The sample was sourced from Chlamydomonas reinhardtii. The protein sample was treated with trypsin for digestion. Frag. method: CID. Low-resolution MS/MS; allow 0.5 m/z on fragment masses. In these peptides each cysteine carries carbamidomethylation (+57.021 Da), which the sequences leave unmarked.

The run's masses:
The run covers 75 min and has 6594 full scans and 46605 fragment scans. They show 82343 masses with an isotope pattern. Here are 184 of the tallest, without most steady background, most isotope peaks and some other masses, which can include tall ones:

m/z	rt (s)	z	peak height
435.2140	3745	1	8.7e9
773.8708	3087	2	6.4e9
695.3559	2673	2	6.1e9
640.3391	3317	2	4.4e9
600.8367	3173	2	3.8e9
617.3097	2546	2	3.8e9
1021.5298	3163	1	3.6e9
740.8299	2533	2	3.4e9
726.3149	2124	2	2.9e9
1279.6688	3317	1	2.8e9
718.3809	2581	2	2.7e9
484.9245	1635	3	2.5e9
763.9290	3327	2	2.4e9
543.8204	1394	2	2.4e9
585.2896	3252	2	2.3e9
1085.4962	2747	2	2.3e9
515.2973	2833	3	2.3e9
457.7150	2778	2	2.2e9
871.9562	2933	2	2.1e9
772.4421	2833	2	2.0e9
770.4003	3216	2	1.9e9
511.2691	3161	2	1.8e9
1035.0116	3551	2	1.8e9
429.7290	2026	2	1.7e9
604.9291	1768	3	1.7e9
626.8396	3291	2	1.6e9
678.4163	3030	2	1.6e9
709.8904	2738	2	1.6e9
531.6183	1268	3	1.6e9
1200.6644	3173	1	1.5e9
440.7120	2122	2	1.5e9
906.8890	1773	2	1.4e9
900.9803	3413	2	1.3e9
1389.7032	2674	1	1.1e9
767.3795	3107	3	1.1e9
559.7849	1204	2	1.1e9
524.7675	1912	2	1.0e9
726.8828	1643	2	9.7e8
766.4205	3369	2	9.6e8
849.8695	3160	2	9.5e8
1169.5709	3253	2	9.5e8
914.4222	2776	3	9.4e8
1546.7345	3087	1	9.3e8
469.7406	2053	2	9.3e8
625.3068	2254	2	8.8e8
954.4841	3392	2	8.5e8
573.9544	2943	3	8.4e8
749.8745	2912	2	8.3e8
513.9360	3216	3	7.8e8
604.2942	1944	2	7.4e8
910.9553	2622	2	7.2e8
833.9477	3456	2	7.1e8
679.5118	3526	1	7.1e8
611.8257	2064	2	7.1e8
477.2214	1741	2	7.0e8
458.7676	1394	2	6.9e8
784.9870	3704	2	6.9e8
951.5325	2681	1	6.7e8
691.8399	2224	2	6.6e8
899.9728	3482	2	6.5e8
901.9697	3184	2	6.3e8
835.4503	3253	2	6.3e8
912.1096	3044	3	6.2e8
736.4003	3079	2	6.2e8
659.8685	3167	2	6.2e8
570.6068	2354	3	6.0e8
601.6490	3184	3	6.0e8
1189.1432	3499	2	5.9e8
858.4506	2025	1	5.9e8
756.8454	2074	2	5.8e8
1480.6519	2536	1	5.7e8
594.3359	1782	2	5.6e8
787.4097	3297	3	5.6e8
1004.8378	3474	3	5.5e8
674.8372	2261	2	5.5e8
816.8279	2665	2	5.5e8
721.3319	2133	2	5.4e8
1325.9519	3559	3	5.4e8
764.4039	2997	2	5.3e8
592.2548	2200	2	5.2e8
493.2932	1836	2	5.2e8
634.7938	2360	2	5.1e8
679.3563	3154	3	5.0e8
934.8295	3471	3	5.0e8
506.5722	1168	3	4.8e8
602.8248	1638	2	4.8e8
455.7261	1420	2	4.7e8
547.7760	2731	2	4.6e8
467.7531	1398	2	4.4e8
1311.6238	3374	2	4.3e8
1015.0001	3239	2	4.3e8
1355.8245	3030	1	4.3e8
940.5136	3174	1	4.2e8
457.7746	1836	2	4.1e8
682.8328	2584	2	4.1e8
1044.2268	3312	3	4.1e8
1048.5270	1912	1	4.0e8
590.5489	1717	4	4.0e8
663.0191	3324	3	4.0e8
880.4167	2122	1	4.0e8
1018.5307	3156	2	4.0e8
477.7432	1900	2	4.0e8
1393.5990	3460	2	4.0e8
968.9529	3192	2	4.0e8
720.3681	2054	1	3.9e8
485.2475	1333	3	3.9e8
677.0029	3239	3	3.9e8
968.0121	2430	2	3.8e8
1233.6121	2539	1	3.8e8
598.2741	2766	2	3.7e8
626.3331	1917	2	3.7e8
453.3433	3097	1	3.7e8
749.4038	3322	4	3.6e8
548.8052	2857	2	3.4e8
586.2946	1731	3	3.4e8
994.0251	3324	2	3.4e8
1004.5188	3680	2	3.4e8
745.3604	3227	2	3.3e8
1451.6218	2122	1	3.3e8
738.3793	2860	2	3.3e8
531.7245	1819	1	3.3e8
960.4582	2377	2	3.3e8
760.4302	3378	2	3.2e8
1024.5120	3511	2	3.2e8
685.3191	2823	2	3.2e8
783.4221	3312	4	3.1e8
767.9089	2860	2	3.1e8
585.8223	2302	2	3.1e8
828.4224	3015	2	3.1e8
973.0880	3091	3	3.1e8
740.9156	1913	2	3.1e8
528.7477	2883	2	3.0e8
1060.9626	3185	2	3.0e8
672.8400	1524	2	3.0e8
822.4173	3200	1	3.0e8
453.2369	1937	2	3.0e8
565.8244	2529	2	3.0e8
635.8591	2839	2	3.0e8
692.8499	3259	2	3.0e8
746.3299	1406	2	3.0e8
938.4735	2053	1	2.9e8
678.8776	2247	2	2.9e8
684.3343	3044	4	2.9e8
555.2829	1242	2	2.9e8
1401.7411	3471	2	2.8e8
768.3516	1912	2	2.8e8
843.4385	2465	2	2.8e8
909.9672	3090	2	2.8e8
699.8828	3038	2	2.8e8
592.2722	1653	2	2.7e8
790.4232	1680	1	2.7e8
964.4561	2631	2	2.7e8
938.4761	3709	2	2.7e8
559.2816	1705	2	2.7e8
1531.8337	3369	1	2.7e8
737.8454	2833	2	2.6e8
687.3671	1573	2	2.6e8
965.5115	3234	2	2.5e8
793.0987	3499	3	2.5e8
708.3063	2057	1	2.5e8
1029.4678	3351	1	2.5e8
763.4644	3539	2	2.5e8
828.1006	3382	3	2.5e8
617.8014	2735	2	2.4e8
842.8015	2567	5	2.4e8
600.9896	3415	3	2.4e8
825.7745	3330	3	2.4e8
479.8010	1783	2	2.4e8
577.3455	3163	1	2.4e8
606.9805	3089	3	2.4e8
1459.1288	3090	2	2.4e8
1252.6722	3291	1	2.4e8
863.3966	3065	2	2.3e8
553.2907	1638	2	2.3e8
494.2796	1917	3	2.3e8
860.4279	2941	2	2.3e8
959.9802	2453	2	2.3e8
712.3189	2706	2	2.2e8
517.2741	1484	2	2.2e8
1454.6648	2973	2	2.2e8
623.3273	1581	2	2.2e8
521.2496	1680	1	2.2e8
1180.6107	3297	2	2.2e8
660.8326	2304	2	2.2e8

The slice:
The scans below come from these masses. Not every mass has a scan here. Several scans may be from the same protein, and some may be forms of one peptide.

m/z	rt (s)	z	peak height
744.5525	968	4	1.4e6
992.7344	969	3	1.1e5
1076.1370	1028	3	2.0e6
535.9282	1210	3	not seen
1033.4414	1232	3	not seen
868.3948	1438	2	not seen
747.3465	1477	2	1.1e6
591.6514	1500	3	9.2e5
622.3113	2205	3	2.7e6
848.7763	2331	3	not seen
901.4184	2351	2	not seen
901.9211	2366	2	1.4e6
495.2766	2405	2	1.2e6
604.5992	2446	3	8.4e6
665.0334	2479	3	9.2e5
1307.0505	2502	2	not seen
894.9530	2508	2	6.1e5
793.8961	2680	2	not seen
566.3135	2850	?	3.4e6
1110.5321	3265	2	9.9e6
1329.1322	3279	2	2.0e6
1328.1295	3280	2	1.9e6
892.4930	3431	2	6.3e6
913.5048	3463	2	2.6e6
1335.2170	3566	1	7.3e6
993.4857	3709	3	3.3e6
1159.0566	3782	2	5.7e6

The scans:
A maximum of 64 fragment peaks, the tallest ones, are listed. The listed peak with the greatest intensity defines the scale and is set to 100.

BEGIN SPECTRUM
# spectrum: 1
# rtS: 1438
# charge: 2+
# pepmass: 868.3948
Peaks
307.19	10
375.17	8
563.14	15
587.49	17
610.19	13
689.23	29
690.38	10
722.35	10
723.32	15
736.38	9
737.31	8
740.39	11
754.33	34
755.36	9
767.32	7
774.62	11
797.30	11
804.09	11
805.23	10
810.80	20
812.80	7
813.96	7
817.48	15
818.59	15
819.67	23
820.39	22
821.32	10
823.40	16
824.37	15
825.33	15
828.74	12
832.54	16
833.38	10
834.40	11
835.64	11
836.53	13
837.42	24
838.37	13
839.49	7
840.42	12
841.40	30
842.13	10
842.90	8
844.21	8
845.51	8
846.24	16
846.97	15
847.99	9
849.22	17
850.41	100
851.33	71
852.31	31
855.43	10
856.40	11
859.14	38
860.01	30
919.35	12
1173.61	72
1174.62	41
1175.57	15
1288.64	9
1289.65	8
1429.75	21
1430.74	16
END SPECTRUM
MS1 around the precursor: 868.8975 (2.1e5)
Fragment matches: 307.19 y2 +CK; 689.23 y6; 817.48 y7 +K; 1173.61 y10 +PCV; 587.49 y10 2+; 1288.64 y11 +D; 774.62 y13 2+ +CV; 563.14 b5; 820.39 b7 +PC; 919.35 b8 +V; 1429.75 b13; 859.14 prec-H2O 2+; 690.38 y6 M+1; 821.32 b7 M+1; 1174.62 y10 M+1; 1289.65 y11 M+1; 1430.74 b13 M+1
Sequence: STCVDPCVKPGIDCK
Est. probability: 99%
Source protein: Uncharacterized protein (CHLRE_16g668700v5, A0A2K3CUE0)

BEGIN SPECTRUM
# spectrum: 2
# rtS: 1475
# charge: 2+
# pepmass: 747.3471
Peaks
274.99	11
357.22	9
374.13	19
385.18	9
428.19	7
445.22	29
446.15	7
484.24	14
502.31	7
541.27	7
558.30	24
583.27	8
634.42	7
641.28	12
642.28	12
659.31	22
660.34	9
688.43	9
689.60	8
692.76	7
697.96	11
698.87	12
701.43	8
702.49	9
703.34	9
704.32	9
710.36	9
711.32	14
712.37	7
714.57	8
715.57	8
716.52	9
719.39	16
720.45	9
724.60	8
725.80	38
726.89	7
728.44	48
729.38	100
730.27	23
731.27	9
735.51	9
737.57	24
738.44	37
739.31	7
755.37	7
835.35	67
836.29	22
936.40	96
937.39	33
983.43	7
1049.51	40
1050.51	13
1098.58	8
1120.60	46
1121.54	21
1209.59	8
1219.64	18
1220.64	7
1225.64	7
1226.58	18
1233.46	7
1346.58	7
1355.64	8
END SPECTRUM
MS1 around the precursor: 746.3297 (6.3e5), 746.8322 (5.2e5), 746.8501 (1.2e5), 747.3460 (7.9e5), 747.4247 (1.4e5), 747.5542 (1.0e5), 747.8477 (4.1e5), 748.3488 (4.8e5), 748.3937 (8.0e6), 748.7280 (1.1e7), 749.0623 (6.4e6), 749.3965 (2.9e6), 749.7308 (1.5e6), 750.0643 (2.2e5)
Fragment matches: 835.35 y8; 936.40 y9 +T; 1049.51 y10 +I; 1120.60 y11 +A; 1219.64 y12 +V; 274.99 b2 +NC; 374.13 b3 +V; 445.22 b4 +A; 558.30 b5 +I; 659.31 b6 +T; 357.22 b3-NH3; 428.19 b4-NH3; 541.27 b5-NH3; 641.28 b6-H2O; 642.28 b6-NH3; 728.44 b7-H2O; 738.44 prec-H2O 2+; 660.34 b6 M+1; 836.29 y8 M+1; 937.39 y9 M+1; 1050.51 y10 M+1; 1121.54 y11 M+1; 1220.64 y12 M+1
Sequence: NCVAITSPTSGACR
Est. probability: 90%
Source protein: Uncharacterized protein (CHLRE_16g668700v5, A0A2K3CUE0)

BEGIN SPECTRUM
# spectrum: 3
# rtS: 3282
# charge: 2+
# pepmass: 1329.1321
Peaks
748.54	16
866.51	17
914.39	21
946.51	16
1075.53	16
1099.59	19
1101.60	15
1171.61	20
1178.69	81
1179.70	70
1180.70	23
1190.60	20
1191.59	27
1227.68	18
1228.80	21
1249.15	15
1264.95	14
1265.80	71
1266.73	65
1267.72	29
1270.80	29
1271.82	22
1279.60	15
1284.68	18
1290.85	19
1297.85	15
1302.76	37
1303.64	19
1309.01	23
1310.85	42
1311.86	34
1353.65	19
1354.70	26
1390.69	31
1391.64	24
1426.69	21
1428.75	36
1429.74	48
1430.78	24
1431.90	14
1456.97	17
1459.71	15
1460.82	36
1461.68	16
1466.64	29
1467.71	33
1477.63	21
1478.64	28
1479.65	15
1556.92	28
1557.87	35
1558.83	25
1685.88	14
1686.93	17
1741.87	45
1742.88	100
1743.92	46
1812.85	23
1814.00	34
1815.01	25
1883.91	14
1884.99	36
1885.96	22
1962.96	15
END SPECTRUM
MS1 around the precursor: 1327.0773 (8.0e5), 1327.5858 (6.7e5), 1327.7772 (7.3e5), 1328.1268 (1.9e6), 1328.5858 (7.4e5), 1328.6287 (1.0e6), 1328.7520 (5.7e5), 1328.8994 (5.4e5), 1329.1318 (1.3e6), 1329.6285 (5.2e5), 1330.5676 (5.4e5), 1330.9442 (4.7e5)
Fragment matches: 866.51 y8; 1178.69 y11 +PSQ; 1265.80 y12 +S; 1428.75 y13 +Y; 1556.92 y14 +Q; 1741.87 y16 +GQ; 1812.85 y17 +A; 1883.91 y18 +A; 914.39 b9; 1099.59 b11 +GQ; 1227.68 b12 +Q; 1390.69 b13 +Y; 1477.63 b14 +S; 1459.71 b14-H2O; 1179.70 y11 M+1; 1266.73 y12 M+1; 1391.64 b13 M+1
Sequence: NGDAWVEAAGQQYSPSQMGAFVLTK via the M+2 peak
Est. probability: 90%
Source protein: Uncharacterized protein (CHLRE_09g393200v5, A0A2K3DDD4)

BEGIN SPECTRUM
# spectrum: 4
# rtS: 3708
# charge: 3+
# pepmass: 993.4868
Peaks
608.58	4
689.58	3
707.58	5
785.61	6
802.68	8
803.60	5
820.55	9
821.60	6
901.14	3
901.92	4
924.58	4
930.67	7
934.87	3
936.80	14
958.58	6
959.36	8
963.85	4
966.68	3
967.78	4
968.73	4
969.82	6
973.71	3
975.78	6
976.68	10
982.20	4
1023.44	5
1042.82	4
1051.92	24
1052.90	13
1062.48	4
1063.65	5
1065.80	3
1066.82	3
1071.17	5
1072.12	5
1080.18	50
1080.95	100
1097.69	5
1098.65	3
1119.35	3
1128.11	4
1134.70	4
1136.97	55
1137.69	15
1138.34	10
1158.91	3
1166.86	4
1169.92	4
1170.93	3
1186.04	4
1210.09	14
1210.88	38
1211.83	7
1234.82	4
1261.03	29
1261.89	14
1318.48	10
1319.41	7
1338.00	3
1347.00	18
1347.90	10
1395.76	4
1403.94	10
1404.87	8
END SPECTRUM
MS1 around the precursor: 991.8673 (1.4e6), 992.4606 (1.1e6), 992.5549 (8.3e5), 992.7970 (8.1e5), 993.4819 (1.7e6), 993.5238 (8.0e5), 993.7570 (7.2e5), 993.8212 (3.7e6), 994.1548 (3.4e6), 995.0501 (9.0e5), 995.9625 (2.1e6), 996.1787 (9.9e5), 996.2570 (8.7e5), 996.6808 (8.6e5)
Fragment matches: 608.58 y5; 1097.69 y9; 1210.88 y10 +L; 901.14 y15 2+; 958.58 y16 2+ +D; 1051.92 y18 2+ +GE; 1210.09 y21 2+ +FLG; 1261.03 y22 2+ +T; 1318.48 y23 2+ +D; 1347.00 y24 2+ +G; 1403.94 y25 2+ +N; 1063.65 b11; 966.68 y8-NH3; 820.55 y7 or b8; 1080.18 y19 2+ or b20 2+; 1136.97 y20 2+ or b21 2+; 1098.65 y9 M+1; 1211.83 y10 M+1
Sequence: ATNGDTFLGGEDFDNTILNYLVGEFKK
Est. probability: 99%
Source protein: Uncharacterized protein (CHLRE_09g393200v5, A0A2K3DDD4)

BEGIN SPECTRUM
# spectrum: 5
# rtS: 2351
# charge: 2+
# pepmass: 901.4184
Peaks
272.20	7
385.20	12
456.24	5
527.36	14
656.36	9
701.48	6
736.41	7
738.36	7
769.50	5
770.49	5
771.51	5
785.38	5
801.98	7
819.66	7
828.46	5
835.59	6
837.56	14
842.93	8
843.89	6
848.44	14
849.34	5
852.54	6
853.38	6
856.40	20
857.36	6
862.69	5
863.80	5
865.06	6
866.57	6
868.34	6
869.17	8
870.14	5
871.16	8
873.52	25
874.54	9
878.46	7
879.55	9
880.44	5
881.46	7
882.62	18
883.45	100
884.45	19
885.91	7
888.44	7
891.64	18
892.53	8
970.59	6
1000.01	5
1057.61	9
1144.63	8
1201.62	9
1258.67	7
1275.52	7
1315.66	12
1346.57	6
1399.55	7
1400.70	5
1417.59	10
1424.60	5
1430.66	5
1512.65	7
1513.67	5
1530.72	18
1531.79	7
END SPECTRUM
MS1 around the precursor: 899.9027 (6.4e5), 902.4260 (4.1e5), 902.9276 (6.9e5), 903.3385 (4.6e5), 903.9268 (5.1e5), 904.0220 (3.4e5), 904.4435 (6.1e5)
Fragment matches: 272.20 y2 +PR; 385.20 y3 +L; 456.24 y4 +A; 527.36 y5 +A; 656.36 y6 +E; 769.50 y7 +L; 856.40 y8 +S; 970.59 y9 +N; 1057.61 y10 +S; 1144.63 y11 +S; 1201.62 y12 +G; 1258.67 y13 +G; 1315.66 y14 +G; 1430.66 y15 +D; 801.98 y17 2+ +GD; 837.56 y18 2+ +A; 1275.52 b15; 1346.57 b16 +A; 1417.59 b17 +A; 1530.72 b18 +L; 1399.55 b17-H2O; 1512.65 b18-H2O; 857.36 y8 M+1; 1531.79 b18 M+1
Sequence: GAAGDDGGGSSNSLEAALPR
Est. probability: 99%
Source protein: Uncharacterized protein (CHLRE_17g699150v5, A0A2K3CNT2)

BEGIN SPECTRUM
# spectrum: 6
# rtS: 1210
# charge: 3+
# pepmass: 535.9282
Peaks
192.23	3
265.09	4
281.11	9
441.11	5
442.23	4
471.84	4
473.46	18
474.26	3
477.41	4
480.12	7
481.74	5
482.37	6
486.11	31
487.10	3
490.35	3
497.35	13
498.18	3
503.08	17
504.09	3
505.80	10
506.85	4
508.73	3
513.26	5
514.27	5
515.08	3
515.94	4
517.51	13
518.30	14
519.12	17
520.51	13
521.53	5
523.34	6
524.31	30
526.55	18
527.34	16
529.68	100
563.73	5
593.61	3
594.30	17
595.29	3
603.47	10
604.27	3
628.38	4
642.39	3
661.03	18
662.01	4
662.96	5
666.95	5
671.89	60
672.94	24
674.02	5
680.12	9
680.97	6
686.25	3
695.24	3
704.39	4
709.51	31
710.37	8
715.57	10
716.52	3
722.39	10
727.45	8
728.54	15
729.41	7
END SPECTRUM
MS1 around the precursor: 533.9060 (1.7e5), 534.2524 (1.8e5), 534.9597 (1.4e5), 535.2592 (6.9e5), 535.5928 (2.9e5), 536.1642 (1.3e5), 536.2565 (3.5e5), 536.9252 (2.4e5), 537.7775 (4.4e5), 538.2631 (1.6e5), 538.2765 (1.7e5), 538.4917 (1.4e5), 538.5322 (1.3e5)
Fragment matches: 594.30 y5; 603.47 y10 2+; 661.03 y11 2+ +D; 642.39 b5; 505.80 b8 2+ +RPD; 680.12 b11 2+ +YNA; 715.57 b12 2+ +A; 709.51 y12 2+ or y6; 529.68 prec-H2O 3+; 595.29 y5 M+1
Sequence: WPDKDRPDYNAAR via the M+2 peak
Est. probability: 95%
Source protein: GYF domain-containing protein (CHLRE_04g225350v5, A0A2K3DUJ0)

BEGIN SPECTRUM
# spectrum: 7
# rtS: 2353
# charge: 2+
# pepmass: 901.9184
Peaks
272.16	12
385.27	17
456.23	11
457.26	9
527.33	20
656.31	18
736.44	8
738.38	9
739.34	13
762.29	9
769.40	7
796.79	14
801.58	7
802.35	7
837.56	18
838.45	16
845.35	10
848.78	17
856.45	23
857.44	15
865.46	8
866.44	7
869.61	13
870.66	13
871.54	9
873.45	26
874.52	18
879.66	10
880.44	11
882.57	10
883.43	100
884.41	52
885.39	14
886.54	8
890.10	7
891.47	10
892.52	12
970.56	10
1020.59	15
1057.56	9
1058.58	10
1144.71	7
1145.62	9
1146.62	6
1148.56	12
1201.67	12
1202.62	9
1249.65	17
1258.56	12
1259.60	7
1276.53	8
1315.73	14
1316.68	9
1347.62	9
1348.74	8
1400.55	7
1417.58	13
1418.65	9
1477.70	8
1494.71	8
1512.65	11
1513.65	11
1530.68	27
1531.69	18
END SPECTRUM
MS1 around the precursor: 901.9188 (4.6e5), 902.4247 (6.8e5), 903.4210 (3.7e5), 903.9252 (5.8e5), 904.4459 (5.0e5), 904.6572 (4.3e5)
Fragment matches: 272.16 y2 +PR; 385.27 y3 +L; 456.23 y4 +A; 527.33 y5 +A; 656.31 y6 +E; 769.40 y7 +L; 856.45 y8 +S; 970.56 y9 +N; 1057.56 y10 +S; 1144.71 y11 +S; 1201.67 y12 +G; 1258.56 y13 +G; 1315.73 y14 +G; 837.56 y18 2+; 1417.58 b17; 1530.68 b18 +L; 1400.55 b17-NH3; 1512.65 b18-H2O; 892.52 prec-H2O 2+; 857.44 y8 M+1; 1202.62 y12 M+1; 1259.60 y13 M+1; 1316.68 y14 M+1; 1418.65 b17 M+1; 1531.69 b18 M+1
Sequence: GAAGDDGGGSSNSLEAALPR via the M+1 peak
Est. probability: 98%
Source protein: Uncharacterized protein (CHLRE_17g699150v5, A0A2K3CNT2)

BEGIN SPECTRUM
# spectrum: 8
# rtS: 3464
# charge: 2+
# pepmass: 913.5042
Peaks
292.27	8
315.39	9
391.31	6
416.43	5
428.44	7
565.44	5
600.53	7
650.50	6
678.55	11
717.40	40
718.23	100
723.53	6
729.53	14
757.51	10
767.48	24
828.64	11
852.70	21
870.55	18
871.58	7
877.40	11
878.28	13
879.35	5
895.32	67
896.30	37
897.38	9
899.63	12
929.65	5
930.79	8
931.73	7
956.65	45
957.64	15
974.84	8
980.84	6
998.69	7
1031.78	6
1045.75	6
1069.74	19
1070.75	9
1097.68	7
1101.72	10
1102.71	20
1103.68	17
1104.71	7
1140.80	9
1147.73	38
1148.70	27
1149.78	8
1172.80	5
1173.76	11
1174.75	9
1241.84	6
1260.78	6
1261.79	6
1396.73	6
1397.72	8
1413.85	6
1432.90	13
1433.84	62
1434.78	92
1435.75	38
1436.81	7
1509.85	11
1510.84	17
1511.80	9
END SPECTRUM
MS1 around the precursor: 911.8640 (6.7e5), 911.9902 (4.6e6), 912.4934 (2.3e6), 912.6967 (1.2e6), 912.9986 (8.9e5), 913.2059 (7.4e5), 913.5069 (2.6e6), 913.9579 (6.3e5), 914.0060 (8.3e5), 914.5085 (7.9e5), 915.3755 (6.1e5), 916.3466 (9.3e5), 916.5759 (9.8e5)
Fragment matches: 416.43 y3 +QLR; 600.53 y5 +AL; 729.53 y6 +E; 828.64 y7 +V; 899.63 y8 +A; 956.65 y9 +G; 1069.74 y10 +I; 1140.80 y11 +A; 1241.84 y12 +T; 1413.85 y14 +GD; 757.51 b8; 870.55 b9 +I; 998.69 b11 +GA; 1097.68 b12 +V; 1396.73 y14-NH3; 1509.85 y15-NH3; 871.58 b9 M+1; 957.64 y9 M+1; 1070.75 y10 M+1
Sequence: LADLGDTAIGAVEALQLR
Est. probability: 99%
Source protein: Uncharacterized protein (CHLRE_16g668700v5, A0A2K3CUE0)

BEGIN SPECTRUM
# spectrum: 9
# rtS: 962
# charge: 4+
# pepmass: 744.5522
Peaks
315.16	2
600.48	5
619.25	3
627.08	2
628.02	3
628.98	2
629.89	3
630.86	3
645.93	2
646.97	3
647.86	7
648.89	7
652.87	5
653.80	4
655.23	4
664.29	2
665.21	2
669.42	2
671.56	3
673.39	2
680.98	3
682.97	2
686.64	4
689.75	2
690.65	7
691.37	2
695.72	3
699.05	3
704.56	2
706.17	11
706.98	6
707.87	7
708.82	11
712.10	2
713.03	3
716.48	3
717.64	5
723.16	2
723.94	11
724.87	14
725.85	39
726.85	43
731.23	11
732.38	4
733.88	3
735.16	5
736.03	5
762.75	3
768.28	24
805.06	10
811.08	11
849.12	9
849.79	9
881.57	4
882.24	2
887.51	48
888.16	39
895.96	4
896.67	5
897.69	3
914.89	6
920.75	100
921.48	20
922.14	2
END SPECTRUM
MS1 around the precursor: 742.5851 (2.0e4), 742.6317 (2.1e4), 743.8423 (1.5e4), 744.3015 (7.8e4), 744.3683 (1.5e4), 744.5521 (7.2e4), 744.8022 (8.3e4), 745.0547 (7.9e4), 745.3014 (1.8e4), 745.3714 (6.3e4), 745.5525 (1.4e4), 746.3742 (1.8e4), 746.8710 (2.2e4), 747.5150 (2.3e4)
Fragment matches: 768.28 y20 3+; 811.08 y21 3+ +Q; 849.12 y22 3+ +D; 887.51 y23 3+ +D; 920.75 y24 3+ +V; 315.16 b3 +SQV; 673.39 b6 +DDQ
Sequence: SQVDDQGQCTGHCCGNPCNAKPCPAR via the M+1 peak
Est. probability: 50%
Source protein: Uncharacterized protein (CHLRE_16g668700v5, A0A2K3CUE0), if the peptide is right

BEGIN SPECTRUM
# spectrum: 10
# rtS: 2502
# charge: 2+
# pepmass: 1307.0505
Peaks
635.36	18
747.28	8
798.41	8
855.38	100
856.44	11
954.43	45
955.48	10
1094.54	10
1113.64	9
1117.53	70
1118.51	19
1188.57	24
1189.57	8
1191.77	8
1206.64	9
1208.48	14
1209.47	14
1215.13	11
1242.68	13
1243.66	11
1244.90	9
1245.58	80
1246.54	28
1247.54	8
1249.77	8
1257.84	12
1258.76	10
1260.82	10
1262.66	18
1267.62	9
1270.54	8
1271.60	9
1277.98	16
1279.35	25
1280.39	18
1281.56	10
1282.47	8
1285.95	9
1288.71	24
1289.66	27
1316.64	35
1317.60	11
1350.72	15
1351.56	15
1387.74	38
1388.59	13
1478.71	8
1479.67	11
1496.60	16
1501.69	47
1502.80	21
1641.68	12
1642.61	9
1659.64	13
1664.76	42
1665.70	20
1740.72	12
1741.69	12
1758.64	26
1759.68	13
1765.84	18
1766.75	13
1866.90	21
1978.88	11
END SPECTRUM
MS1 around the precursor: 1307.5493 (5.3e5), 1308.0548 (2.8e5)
Fragment matches: 635.36 y5; 798.41 y6 +Y; 855.38 y7 +G; 954.43 y8 +V; 1117.53 y9 +Y; 1188.57 y10 +A; 1245.58 y11 +G; 1316.64 y12 +A; 1387.74 y13 +A; 1501.69 y14 +N; 1664.76 y15 +Y; 1765.84 y16 +T; 1866.90 y17 +T; 1215.13 y21 2+; 747.28 b6; 1496.60 b14; 1659.64 b15 +Y; 1758.64 b16 +V; 1978.88 b18 +GY; 1208.48 b10-H2O; 1209.47 b10-NH3; 1478.71 b14-H2O; 1479.67 b14-NH3; 1641.68 b15-H2O; 1740.72 b16-H2O; 856.44 y7 M+1; 955.48 y8 M+1; 1118.51 y9 M+1; 1189.57 y10 M+1; 1246.54 y11 M+1; 1317.60 y12 M+1; 1388.59 y13 M+1; 1502.80 y14 M+1; 1665.70 y15 M+1; 1759.68 b16 M+1; 1766.75 y16 M+1
Sequence: SPNCCQTTYNAAGAYVGYSCVNR
Est. probability: 99%
Source protein: Uncharacterized protein (CHLRE_16g668700v5, A0A2K3CUE0)

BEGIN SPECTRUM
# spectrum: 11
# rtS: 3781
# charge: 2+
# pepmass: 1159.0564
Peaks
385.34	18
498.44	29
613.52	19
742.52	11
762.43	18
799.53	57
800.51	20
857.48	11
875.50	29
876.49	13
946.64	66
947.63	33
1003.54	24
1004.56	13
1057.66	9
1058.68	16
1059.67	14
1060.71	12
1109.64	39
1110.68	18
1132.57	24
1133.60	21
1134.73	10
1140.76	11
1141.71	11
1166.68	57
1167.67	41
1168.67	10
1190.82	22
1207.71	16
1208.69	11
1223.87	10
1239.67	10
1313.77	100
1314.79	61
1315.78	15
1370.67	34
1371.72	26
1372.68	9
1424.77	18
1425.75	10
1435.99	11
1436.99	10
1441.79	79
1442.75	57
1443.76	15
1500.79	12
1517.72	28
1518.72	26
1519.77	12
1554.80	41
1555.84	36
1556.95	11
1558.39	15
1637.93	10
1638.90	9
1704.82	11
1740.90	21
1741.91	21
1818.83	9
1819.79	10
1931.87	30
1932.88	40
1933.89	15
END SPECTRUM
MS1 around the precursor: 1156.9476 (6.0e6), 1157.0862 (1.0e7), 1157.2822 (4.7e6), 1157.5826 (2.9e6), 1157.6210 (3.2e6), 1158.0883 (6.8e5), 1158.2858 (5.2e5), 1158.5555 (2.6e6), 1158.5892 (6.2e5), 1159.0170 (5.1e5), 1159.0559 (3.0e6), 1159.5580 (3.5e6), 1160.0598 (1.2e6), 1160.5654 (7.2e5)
Fragment matches: 385.34 y3 +PIR; 498.44 y4 +L; 613.52 y5 +D; 742.52 y6 +E; 799.53 y7 +G; 946.64 y8 +F; 1109.64 y9 +Y; 1166.68 y10 +G; 1313.77 y11 +F; 1441.79 y12 +Q; 1554.80 y13 +L; 1740.90 y14 +W; 1057.66 y17 2+ +IME; 762.43 b6; 875.50 b7 +L; 1003.54 b8 +Q; 1207.71 b10 +FG; 1370.67 b11 +Y; 1517.72 b12 +F; 1818.83 b15 +GED; 1931.87 b16 +L; 1424.77 y12-NH3; 857.48 b7-H2O; 1132.57 b9-H2O; 1500.79 b12-NH3; 800.51 y7 M+1; 876.49 b7 M+1; 947.63 y8 M+1; 1004.56 b8 M+1; 1110.68 y9 M+1; 1167.67 y10 M+1; 1208.69 b10 M+1; 1314.79 y11 M+1; 1371.72 b11 M+1; 1425.75 y12-NH3 M+1; 1442.75 y12 M+1; 1518.72 b12 M+1; 1555.84 y13 M+1; 1741.91 y14 M+1; 1819.79 b15 M+1; 1932.88 b16 M+1
Sequence: SDIMEWLQFGYFGEDLPIR via the M+1 peak
Est. probability: 99%
Source protein: GYF domain-containing protein (CHLRE_04g225350v5, A0A2K3DUJ0)

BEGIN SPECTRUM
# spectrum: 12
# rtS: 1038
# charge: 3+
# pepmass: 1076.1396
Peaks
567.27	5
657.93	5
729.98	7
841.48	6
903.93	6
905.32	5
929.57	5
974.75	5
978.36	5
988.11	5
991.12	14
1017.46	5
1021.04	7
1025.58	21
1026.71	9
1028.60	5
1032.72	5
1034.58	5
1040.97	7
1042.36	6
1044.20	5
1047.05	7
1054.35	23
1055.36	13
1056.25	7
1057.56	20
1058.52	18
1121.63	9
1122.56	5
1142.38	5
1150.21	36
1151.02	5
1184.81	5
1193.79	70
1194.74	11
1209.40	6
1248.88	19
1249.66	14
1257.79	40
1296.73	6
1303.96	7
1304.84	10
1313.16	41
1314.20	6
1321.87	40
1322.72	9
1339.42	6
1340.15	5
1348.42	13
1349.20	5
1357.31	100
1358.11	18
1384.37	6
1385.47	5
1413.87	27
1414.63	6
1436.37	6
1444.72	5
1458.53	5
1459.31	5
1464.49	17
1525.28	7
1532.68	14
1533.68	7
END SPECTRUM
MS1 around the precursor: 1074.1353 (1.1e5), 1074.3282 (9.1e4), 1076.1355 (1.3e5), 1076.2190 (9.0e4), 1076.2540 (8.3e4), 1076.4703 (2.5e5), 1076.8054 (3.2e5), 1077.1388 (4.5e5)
Fragment matches: 1025.58 y10; 657.93 y13 2+ +SSD; 1458.53 y15 +SG; 729.98 y15 2+; 903.93 y19 2+; 991.12 y21 2+ +SS; 1034.58 y22 2+ +S; 1121.63 y24 2+ +SS; 1150.21 y25 2+ +G; 1193.79 y26 2+ +S; 1257.79 y27 2+ +Q; 1321.87 y28 2+ +Q; 1357.31 y29 2+ +A; 1413.87 y30 2+ +L; 1464.49 y31 2+ +T; 1044.20 b23 2+; 567.27 b6-H2O; 1248.88 y27-H2O 2+ or y27-NH3 2+; 1348.42 y29-H2O 2+ or y29-NH3 2+; 1026.71 y10 M+1
Sequence: IGETLAQQSGSSSSSSSSSSGSSDSGSSSSEEKK
Est. probability: 90%
Source protein: Uncharacterized protein (CHLRE_09g393200v5, A0A2K3DDD4)

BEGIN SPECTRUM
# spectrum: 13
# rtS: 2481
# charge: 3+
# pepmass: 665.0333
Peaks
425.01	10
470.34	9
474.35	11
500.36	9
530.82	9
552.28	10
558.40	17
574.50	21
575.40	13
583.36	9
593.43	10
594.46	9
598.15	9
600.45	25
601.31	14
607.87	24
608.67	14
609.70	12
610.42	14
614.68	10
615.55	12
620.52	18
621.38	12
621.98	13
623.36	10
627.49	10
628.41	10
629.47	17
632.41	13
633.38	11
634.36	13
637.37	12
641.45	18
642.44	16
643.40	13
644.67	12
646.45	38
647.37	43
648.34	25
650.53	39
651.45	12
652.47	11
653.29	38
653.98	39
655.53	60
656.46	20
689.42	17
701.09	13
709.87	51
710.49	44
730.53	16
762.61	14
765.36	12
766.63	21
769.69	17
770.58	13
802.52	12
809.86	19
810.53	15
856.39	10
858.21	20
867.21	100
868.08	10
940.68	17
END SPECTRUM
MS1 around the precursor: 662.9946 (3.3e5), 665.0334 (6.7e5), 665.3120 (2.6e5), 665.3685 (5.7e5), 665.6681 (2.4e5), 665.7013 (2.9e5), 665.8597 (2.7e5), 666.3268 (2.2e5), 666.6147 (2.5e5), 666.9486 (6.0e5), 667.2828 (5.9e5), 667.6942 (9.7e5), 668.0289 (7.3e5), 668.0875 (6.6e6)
Fragment matches: 470.34 y4; 583.36 y5 +L; 530.82 y9 2+; 574.50 y10 2+ +S; 653.29 y12 2+ +SA; 709.87 y13 2+ +L; 766.63 y14 2+ +L; 867.21 y16 2+ +NS; 940.68 y17 2+ +F; 762.61 b14 2+
Sequence: IFNSLLSASPDHKLPTPR
Est. probability: 99%
Source protein: GYF domain-containing protein (CHLRE_04g225350v5, A0A2K3DUJ0)

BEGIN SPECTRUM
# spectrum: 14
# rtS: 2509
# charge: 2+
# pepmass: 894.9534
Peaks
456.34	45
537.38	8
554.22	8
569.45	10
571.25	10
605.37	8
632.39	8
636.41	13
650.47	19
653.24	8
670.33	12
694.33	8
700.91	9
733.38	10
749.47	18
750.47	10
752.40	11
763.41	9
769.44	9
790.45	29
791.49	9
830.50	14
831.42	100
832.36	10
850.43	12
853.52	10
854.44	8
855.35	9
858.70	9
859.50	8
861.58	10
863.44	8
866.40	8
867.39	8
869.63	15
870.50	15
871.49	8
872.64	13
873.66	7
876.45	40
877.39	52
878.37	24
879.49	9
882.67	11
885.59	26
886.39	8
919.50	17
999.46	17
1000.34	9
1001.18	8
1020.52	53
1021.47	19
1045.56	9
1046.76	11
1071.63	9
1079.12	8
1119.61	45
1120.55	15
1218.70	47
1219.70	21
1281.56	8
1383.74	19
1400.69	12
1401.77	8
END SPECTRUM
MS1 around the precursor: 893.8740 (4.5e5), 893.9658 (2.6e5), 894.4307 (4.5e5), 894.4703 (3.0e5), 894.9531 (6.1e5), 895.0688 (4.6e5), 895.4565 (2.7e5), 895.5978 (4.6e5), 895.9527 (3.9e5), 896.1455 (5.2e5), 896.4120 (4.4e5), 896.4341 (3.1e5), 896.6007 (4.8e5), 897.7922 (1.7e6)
Fragment matches: 605.37 y5; 733.38 y7 +GA; 790.45 y8 +G; 919.50 y9 +E; 1020.52 y10 +T; 1119.61 y11 +V; 1218.70 y12 +V; 571.25 b5; 670.33 b6 +V; 769.44 b7 +V; 999.46 b9 +TE; 1400.69 b14; 554.22 b5-NH3; 752.40 b7-NH3; 853.52 b8-NH3; 1383.74 b14-NH3; 791.49 y8 M+1; 1000.34 b9 M+1; 1021.47 y10 M+1; 1120.55 y11 M+1; 1219.70 y12 M+1; 1401.77 b14 M+1
Sequence: LEDNVVVTEGGAESLTR
Est. probability: 99%
Source protein: Xaa-Pro dipeptidase (CHLRE_07g342920v5, A0A2K3DKJ4)

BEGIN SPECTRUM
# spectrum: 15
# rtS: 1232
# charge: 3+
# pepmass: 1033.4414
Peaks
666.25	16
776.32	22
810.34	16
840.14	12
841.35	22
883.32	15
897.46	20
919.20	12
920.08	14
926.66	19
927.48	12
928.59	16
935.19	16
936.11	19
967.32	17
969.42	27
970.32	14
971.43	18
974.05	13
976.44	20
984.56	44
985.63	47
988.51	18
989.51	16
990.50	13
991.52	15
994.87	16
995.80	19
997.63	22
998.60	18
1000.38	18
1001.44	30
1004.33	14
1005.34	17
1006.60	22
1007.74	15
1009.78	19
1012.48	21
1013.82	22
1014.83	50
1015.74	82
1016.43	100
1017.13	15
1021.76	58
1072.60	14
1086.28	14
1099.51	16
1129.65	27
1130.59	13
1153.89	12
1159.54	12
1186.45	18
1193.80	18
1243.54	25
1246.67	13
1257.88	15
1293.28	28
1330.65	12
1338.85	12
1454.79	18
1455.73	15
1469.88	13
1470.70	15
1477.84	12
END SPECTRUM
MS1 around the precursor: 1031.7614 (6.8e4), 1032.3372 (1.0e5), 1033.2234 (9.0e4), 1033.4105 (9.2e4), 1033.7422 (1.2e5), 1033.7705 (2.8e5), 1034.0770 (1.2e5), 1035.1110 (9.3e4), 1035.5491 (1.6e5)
Against scan 12, the neutral mass is about 128.09 Da lighter. Shifted by that mass, divided by the ion's charge: scan 12's y10 to 897.46 (y9 here), y15 to 1330.65 (y14 here), y19 2+ to 840.14 (y18 2+ here), y25 2+ to 1086.28 (y24 2+ here), y26 2+ to 1129.65 (y25 2+ here).
Fragment matches: 810.34 y8; 897.46 y9 +S; 1012.48 y10 +D; 1099.51 y11 +S; 1186.45 y12 +S; 1243.54 y13 +G; 1330.65 y14 +S; 840.14 y18 2+; 883.32 y19 2+ +S; 1086.28 y24 2+; 1129.65 y25 2+ +S; 1193.80 y26 2+ +Q; 1293.28 y28 2+ +AQ; 985.63 b10; 1072.60 b11 +S; 1159.54 b12 +S; 1246.67 b13 +S; 928.59 b9 or b20 2+
Sequence: IGETLAQQSGSSSSSSSSSSGSSDSGSSSSEEK
Est. probability: 99%
Source protein: Uncharacterized protein (CHLRE_09g393200v5, A0A2K3DDD4)

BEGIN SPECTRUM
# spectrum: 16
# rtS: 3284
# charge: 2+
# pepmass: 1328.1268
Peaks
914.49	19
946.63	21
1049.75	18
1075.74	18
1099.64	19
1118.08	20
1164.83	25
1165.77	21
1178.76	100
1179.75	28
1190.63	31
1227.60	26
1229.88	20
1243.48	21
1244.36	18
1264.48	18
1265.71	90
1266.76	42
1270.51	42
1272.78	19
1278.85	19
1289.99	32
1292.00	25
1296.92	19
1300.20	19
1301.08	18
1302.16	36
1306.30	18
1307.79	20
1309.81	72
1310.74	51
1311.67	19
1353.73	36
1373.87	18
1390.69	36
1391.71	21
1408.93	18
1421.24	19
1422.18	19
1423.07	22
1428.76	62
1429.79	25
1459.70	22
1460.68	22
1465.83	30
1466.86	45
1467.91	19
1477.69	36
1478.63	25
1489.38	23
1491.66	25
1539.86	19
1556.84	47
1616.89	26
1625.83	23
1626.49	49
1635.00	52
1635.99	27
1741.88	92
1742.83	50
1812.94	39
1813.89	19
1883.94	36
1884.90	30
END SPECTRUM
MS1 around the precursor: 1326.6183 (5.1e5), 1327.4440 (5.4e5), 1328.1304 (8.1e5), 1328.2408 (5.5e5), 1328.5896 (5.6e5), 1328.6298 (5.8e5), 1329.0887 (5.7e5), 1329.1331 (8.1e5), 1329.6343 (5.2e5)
Fragment matches: 1178.76 y11; 1265.71 y12 +S; 1428.76 y13 +Y; 1556.84 y14 +Q; 1741.88 y16 +GQ; 1812.94 y17 +A; 1883.94 y18 +A; 914.49 b9; 1099.64 b11 +GQ; 1227.60 b12 +Q; 1390.69 b13 +Y; 1477.69 b14 +S; 1459.70 b14-H2O; 1460.68 b14-NH3; 1179.75 y11 M+1; 1266.76 y12 M+1; 1391.71 b13 M+1; 1429.79 y13 M+1; 1478.63 b14 M+1; 1742.83 y16 M+1; 1813.89 y17 M+1; 1884.90 y18 M+1
Sequence: NGDAWVEAAGQQYSPSQMGAFVLTK
Est. probability: 90%
Source protein: Uncharacterized protein (CHLRE_09g393200v5, A0A2K3DDD4)

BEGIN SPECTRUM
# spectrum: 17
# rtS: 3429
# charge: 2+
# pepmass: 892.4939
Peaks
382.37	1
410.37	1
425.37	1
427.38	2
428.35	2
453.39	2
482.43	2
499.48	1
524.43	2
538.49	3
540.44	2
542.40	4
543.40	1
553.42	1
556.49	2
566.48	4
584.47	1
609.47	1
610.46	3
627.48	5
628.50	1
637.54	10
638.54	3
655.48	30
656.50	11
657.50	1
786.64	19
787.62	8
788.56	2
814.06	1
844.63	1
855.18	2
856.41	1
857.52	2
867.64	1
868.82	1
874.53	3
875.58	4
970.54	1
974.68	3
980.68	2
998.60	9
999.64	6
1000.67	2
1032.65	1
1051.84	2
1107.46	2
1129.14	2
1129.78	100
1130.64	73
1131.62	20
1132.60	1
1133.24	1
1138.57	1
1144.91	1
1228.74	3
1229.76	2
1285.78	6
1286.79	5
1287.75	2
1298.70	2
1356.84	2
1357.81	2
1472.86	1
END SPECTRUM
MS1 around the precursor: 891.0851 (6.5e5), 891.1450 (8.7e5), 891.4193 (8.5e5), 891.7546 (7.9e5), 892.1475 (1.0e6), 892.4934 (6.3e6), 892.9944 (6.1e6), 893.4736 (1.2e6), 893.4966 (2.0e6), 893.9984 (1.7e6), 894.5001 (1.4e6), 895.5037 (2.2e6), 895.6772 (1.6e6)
Fragment matches: 786.64 y7; 1129.78 y10 +PFV; 1228.74 y11 +V; 1285.78 y12 +G; 1356.84 y13 +A; 428.35 b5; 556.49 b7 +AG; 655.48 b8 +V; 998.60 b11 +PFV; 538.49 b7-H2O; 637.54 b8-H2O; 627.48 a8; 638.54 b8-H2O M+1; 656.50 b8 M+1; 787.62 y7 M+1; 999.64 b11 M+1; 1130.64 y10 M+1; 1229.76 y11 M+1; 1286.79 y12 M+1; 1357.81 y13 M+1
Sequence: AGALDAGVPFVPLGQMLK
Est. probability: 90%
Source protein: GYF domain-containing protein (CHLRE_04g225350v5, A0A2K3DUJ0)

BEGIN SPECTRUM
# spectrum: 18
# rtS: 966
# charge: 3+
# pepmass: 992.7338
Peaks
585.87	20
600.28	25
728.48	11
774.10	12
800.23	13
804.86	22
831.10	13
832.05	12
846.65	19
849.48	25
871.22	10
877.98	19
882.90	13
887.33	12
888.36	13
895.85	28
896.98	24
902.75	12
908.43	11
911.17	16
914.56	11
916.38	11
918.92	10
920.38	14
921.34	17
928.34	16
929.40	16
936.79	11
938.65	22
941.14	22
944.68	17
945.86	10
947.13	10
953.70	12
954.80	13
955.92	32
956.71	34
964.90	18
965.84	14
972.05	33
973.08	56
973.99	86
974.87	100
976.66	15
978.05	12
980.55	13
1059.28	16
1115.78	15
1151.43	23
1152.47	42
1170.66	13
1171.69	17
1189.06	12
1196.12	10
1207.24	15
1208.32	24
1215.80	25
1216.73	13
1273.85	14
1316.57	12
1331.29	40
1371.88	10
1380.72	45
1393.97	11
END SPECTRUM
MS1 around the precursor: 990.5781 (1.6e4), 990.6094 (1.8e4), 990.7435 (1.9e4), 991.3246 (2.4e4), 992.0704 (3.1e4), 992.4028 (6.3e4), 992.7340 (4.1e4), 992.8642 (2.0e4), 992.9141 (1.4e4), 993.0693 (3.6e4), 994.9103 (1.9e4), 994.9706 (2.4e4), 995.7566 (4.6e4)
Fragment matches: 600.28 y5; 728.48 y6 +K; 1170.66 y10; 1059.28 y18 2+; 1151.43 y20 2+ +GQ; 1215.80 y21 2+ +Q; 902.75 b16 2+; 1316.57 b23 2+; 1152.47 y10-H2O
Sequence: SQVDDQGQCTGHCCGNPCNAKPCPAR via the M+2 peak
Est. probability: 60%
Could also be: SQVDDQ(+0.98)GQCTGHCCGNPCNAKPCPAR via the M+1 peak, 15%; SQVDDQGQCTGHCCGNPCN(+0.98)AKPCPAR via the M+1 peak, 5%
Deamidation and a 13C precursor both add about 1 Da.
Source protein: Uncharacterized protein (CHLRE_16g668700v5, A0A2K3CUE0)

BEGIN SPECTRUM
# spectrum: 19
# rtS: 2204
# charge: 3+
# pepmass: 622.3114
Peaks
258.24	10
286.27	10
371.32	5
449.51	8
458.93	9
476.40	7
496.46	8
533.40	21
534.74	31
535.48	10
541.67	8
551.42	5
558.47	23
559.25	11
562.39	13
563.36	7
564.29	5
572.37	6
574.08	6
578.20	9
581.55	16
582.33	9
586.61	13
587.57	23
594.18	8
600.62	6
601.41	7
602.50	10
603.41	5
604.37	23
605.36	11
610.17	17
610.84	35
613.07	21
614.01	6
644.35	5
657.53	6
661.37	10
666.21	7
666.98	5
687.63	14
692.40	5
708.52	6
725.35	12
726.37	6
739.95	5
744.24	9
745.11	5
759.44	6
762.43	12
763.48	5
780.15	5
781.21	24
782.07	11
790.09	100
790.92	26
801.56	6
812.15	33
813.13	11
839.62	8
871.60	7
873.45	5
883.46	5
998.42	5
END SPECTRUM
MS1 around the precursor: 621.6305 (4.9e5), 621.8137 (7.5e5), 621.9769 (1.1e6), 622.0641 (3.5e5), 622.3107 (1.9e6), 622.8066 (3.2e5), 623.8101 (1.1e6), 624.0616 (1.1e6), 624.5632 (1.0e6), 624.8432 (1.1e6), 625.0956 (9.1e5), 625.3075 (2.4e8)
Fragment matches: 476.40 y4; 533.40 y5 +G; 661.37 y6 +Q; 762.43 y7 +T; 708.52 y13 2+; 790.09 y14 2+ +Y; 839.62 y15 2+ +V; 286.27 b2 +WV; 692.40 b5 +YKD; 602.50 b10 2+; 258.24 a2; 763.48 y7 M+1
Sequence: WVYKDPQGQTQGPFGR via the M+1 peak
Est. probability: 99%
Source protein: GYF domain-containing protein (CHLRE_04g225350v5, A0A2K3DUJ0)

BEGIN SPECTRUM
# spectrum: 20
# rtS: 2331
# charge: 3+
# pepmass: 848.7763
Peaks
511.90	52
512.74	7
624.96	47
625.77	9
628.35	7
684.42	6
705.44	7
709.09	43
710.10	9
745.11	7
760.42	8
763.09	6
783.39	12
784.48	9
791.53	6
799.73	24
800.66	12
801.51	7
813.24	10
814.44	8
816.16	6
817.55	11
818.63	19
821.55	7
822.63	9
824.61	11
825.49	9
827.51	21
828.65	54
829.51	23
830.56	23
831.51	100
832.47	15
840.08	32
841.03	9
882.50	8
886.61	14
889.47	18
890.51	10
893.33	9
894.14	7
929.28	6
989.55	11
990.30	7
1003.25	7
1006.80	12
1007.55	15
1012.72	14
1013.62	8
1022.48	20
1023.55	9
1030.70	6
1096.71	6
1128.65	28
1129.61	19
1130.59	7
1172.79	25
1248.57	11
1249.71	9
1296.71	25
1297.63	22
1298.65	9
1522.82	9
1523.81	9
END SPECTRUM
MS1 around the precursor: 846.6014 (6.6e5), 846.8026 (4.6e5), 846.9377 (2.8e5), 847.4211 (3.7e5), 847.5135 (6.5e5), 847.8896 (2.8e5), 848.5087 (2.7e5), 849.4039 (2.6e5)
Fragment matches: 628.35 y7; 1022.48 y11; 511.90 y11 2+; 1248.57 y13 +PE; 624.96 y13 2+; 709.09 y15 2+ +PA; 828.65 y18 2+ +PAA; 893.33 y19 2+ +E; 1012.72 y22 2+ +PAA; 1096.71 y24 2+ +PA; 760.42 b9; 889.47 b10 +E; 1128.65 b13 +PAA; 1296.71 b15 +PA; 1522.82 b17 +PE; 1007.55 b22 2+; 890.51 b10 M+1; 1023.55 y11 M+1; 1129.61 b13 M+1; 1249.71 y13 M+1; 1297.63 b15 M+1; 1523.81 b17 M+1
Sequence: AIPAPAPAAEPAAPAPEPPAEPAAQGGK
Est. probability: 90%
Source protein: GYF domain-containing protein (CHLRE_04g225350v5, A0A2K3DUJ0)

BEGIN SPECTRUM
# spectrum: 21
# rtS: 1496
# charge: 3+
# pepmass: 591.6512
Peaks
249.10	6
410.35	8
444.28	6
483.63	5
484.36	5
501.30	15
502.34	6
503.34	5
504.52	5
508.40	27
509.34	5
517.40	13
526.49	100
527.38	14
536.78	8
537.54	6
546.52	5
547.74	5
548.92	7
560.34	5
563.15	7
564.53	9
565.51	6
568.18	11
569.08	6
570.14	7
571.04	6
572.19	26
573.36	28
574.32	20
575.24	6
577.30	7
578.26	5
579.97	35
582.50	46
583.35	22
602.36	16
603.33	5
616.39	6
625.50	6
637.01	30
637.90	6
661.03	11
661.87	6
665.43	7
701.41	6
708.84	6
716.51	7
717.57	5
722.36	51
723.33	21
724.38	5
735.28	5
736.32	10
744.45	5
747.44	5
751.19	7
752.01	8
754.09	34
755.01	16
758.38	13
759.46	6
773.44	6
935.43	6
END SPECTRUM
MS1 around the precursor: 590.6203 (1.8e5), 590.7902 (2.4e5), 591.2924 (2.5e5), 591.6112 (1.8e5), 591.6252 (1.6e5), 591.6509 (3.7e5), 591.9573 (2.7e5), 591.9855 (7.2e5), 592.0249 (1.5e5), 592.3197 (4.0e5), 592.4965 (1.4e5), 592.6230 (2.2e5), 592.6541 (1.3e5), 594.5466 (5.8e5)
Fragment matches: 444.28 y4; 501.30 y5 +G; 602.36 y6 +T; 701.41 y7 +V; 758.38 y8 +G; 526.49 y11 2+ +PPV; 722.36 b8; 410.35 b9 2+ +P; 508.40 b11 2+ +PV; 536.78 b12 2+ +G; 637.01 b14 2+ +VT; 665.43 b15 2+ +G; 517.40 y11-H2O 2+; 502.34 y5 M+1; 603.33 y6 M+1; 723.33 b8 M+1; 759.46 y8 M+1
Sequence: GGRPGPAEPPVGVTGTAPR
Est. probability: 99%
Source protein: GYF domain-containing protein (CHLRE_04g225350v5, A0A2K3DUJ0)

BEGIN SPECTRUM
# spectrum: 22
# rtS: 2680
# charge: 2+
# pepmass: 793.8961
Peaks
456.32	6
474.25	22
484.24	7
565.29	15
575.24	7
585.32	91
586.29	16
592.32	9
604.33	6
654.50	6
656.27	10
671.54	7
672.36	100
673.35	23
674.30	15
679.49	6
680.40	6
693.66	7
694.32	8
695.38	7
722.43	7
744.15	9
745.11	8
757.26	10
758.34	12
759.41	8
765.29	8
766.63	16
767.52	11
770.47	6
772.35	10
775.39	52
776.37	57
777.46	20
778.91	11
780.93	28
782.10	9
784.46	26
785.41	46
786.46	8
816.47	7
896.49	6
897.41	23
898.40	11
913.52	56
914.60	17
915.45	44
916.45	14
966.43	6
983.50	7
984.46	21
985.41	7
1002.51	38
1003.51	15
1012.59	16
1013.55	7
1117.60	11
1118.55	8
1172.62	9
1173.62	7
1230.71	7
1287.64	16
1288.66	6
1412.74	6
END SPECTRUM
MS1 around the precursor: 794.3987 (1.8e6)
Fragment matches: 585.32 y5; 672.36 y6 +S; 913.52 y8 +QL; 1012.59 y9 +V; 1172.62 y10 +C; 1287.64 y11 +D; 575.24 b5; 674.30 b6 +V; 915.45 b8 +QL; 1002.51 b9 +S; 1412.74 b13; 654.50 y6-H2O; 896.49 y8-NH3; 656.27 b6-H2O; 897.41 b8-H2O; 984.46 b9-H2O; 586.29 y5 M+1; 673.35 y6 M+1; 914.60 y8 M+1; 916.45 b8 M+1; 1003.51 b9 M+1; 1013.55 y9 M+1; 1173.62 y10 M+1; 1288.66 y11 M+1
Sequence: EAVDCVQLSPEALR
Est. probability: 99%
Source protein: Uncharacterized protein (CHLRE_17g699150v5, A0A2K3CNT2)

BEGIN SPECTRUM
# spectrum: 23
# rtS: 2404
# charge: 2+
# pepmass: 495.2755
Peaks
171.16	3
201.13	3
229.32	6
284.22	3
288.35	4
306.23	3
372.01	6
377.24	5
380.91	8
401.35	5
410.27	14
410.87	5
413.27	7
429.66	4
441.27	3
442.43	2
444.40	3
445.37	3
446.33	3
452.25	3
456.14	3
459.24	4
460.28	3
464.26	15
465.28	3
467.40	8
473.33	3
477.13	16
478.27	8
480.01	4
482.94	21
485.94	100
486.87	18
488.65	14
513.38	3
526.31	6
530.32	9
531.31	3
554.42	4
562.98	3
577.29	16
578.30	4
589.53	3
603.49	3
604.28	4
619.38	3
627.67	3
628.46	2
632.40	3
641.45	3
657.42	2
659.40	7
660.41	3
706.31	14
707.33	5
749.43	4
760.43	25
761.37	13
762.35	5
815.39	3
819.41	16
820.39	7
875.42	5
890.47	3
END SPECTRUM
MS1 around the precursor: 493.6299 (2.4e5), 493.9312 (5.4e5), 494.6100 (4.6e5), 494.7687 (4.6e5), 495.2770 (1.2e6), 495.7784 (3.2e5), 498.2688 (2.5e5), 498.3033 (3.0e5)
Fragment matches: 306.23 y2 +MR; 377.24 y3 +A; 464.26 y4 +S; 577.29 y5 +L; 706.31 y6 +E; 819.41 y7 +L; 410.27 y7 2+; 890.47 y8 +A; 171.16 b2 +VA; 284.22 b3 +L; 413.27 b4 +E; 526.31 b5 +L; 815.39 b8 +SAM; 485.94 prec-H2O 2+; 465.28 y4 M+1; 578.30 y5 M+1; 707.33 y6 M+1; 820.39 y7 M+1
Sequence: VALELSAMR
Est. probability: 99%
Source protein: Uncharacterized protein (CHLRE_17g699150v5, A0A2K3CNT2)

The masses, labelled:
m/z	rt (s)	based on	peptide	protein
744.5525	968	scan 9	SQVDDQGQCTGHCCGNPCNAKPCPAR via the M+1 peak (uncertain)	Uncharacterized protein (A0A2K3CUE0), if the peptide is right
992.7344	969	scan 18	SQVDDQGQCTGHCCGNPCNAKPCPAR via the M+2 peak (uncertain)	Uncharacterized protein (A0A2K3CUE0)
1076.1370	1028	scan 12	IGETLAQQSGSSSSSSSSSSGSSDSGSSSSEEKK	Uncharacterized protein (A0A2K3DDD4)
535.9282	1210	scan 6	WPDKDRPDYNAAR via the M+2 peak	GYF domain-containing protein (A0A2K3DUJ0)
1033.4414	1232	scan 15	IGETLAQQSGSSSSSSSSSSGSSDSGSSSSEEK	Uncharacterized protein (A0A2K3DDD4)
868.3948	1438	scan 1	STCVDPCVKPGIDCK	Uncharacterized protein (A0A2K3CUE0)
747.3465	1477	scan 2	NCVAITSPTSGACR	Uncharacterized protein (A0A2K3CUE0)
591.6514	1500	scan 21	GGRPGPAEPPVGVTGTAPR	GYF domain-containing protein (A0A2K3DUJ0)
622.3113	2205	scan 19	WVYKDPQGQTQGPFGR via the M+1 peak	GYF domain-containing protein (A0A2K3DUJ0)
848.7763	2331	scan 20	AIPAPAPAAEPAAPAPEPPAEPAAQGGK	GYF domain-containing protein (A0A2K3DUJ0)
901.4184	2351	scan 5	GAAGDDGGGSSNSLEAALPR	Uncharacterized protein (A0A2K3CNT2)
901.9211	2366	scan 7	GAAGDDGGGSSNSLEAALPR via the M+1 peak	Uncharacterized protein (A0A2K3CNT2)
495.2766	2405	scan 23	VALELSAMR	Uncharacterized protein (A0A2K3CNT2)
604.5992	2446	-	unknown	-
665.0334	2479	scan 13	IFNSLLSASPDHKLPTPR	GYF domain-containing protein (A0A2K3DUJ0)
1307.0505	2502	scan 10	SPNCCQTTYNAAGAYVGYSCVNR	Uncharacterized protein (A0A2K3CUE0)
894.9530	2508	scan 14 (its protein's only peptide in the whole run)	LEDNVVVTEGGAESLTR	Xaa-Pro dipeptidase (A0A2K3DKJ4) (rests on one peptide)
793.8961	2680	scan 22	EAVDCVQLSPEALR	Uncharacterized protein (A0A2K3CNT2)
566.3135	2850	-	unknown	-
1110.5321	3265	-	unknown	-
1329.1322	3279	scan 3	NGDAWVEAAGQQYSPSQMGAFVLTK via the M+2 peak	Uncharacterized protein (A0A2K3DDD4)
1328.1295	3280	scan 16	NGDAWVEAAGQQYSPSQMGAFVLTK	Uncharacterized protein (A0A2K3DDD4)
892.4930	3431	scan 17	AGALDAGVPFVPLGQMLK	GYF domain-containing protein (A0A2K3DUJ0)
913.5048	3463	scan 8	LADLGDTAIGAVEALQLR	Uncharacterized protein (A0A2K3CUE0)
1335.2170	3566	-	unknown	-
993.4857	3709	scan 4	ATNGDTFLGGEDFDNTILNYLVGEFKK	Uncharacterized protein (A0A2K3DDD4)
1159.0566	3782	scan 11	SDIMEWLQFGYFGEDLPIR via the M+1 peak	GYF domain-containing protein (A0A2K3DUJ0)

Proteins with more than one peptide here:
- Scans 1, 2, 8, 10 and 18: 5 peptides of Uncharacterized protein (CHLRE_16g668700v5, A0A2K3CUE0). These scans cover residues 76-98, 200-228, 637-654 and 707-732 of its 830 residues. Scan 9 may belong here too.
- Scans 3, 4, 12, 15 and 16: 4 peptides of Uncharacterized protein (CHLRE_09g393200v5, A0A2K3DDD4). These scans cover residues 136-160, 252-278 and 630-663 of its 663 residues.
- Scans 5, 7, 22 and 23: 3 peptides of Uncharacterized protein (CHLRE_17g699150v5, A0A2K3CNT2). These scans cover residues 167-175, 358-377 and 436-449 of its 1015 residues.
- Scans 6, 11, 13, 17, 19, 20 and 21: 7 peptides of GYF domain-containing protein (CHLRE_04g225350v5, A0A2K3DUJ0). These scans cover residues 87-99, 302-319, 389-441, 868-895 and 1066-1084 of its 1509 residues.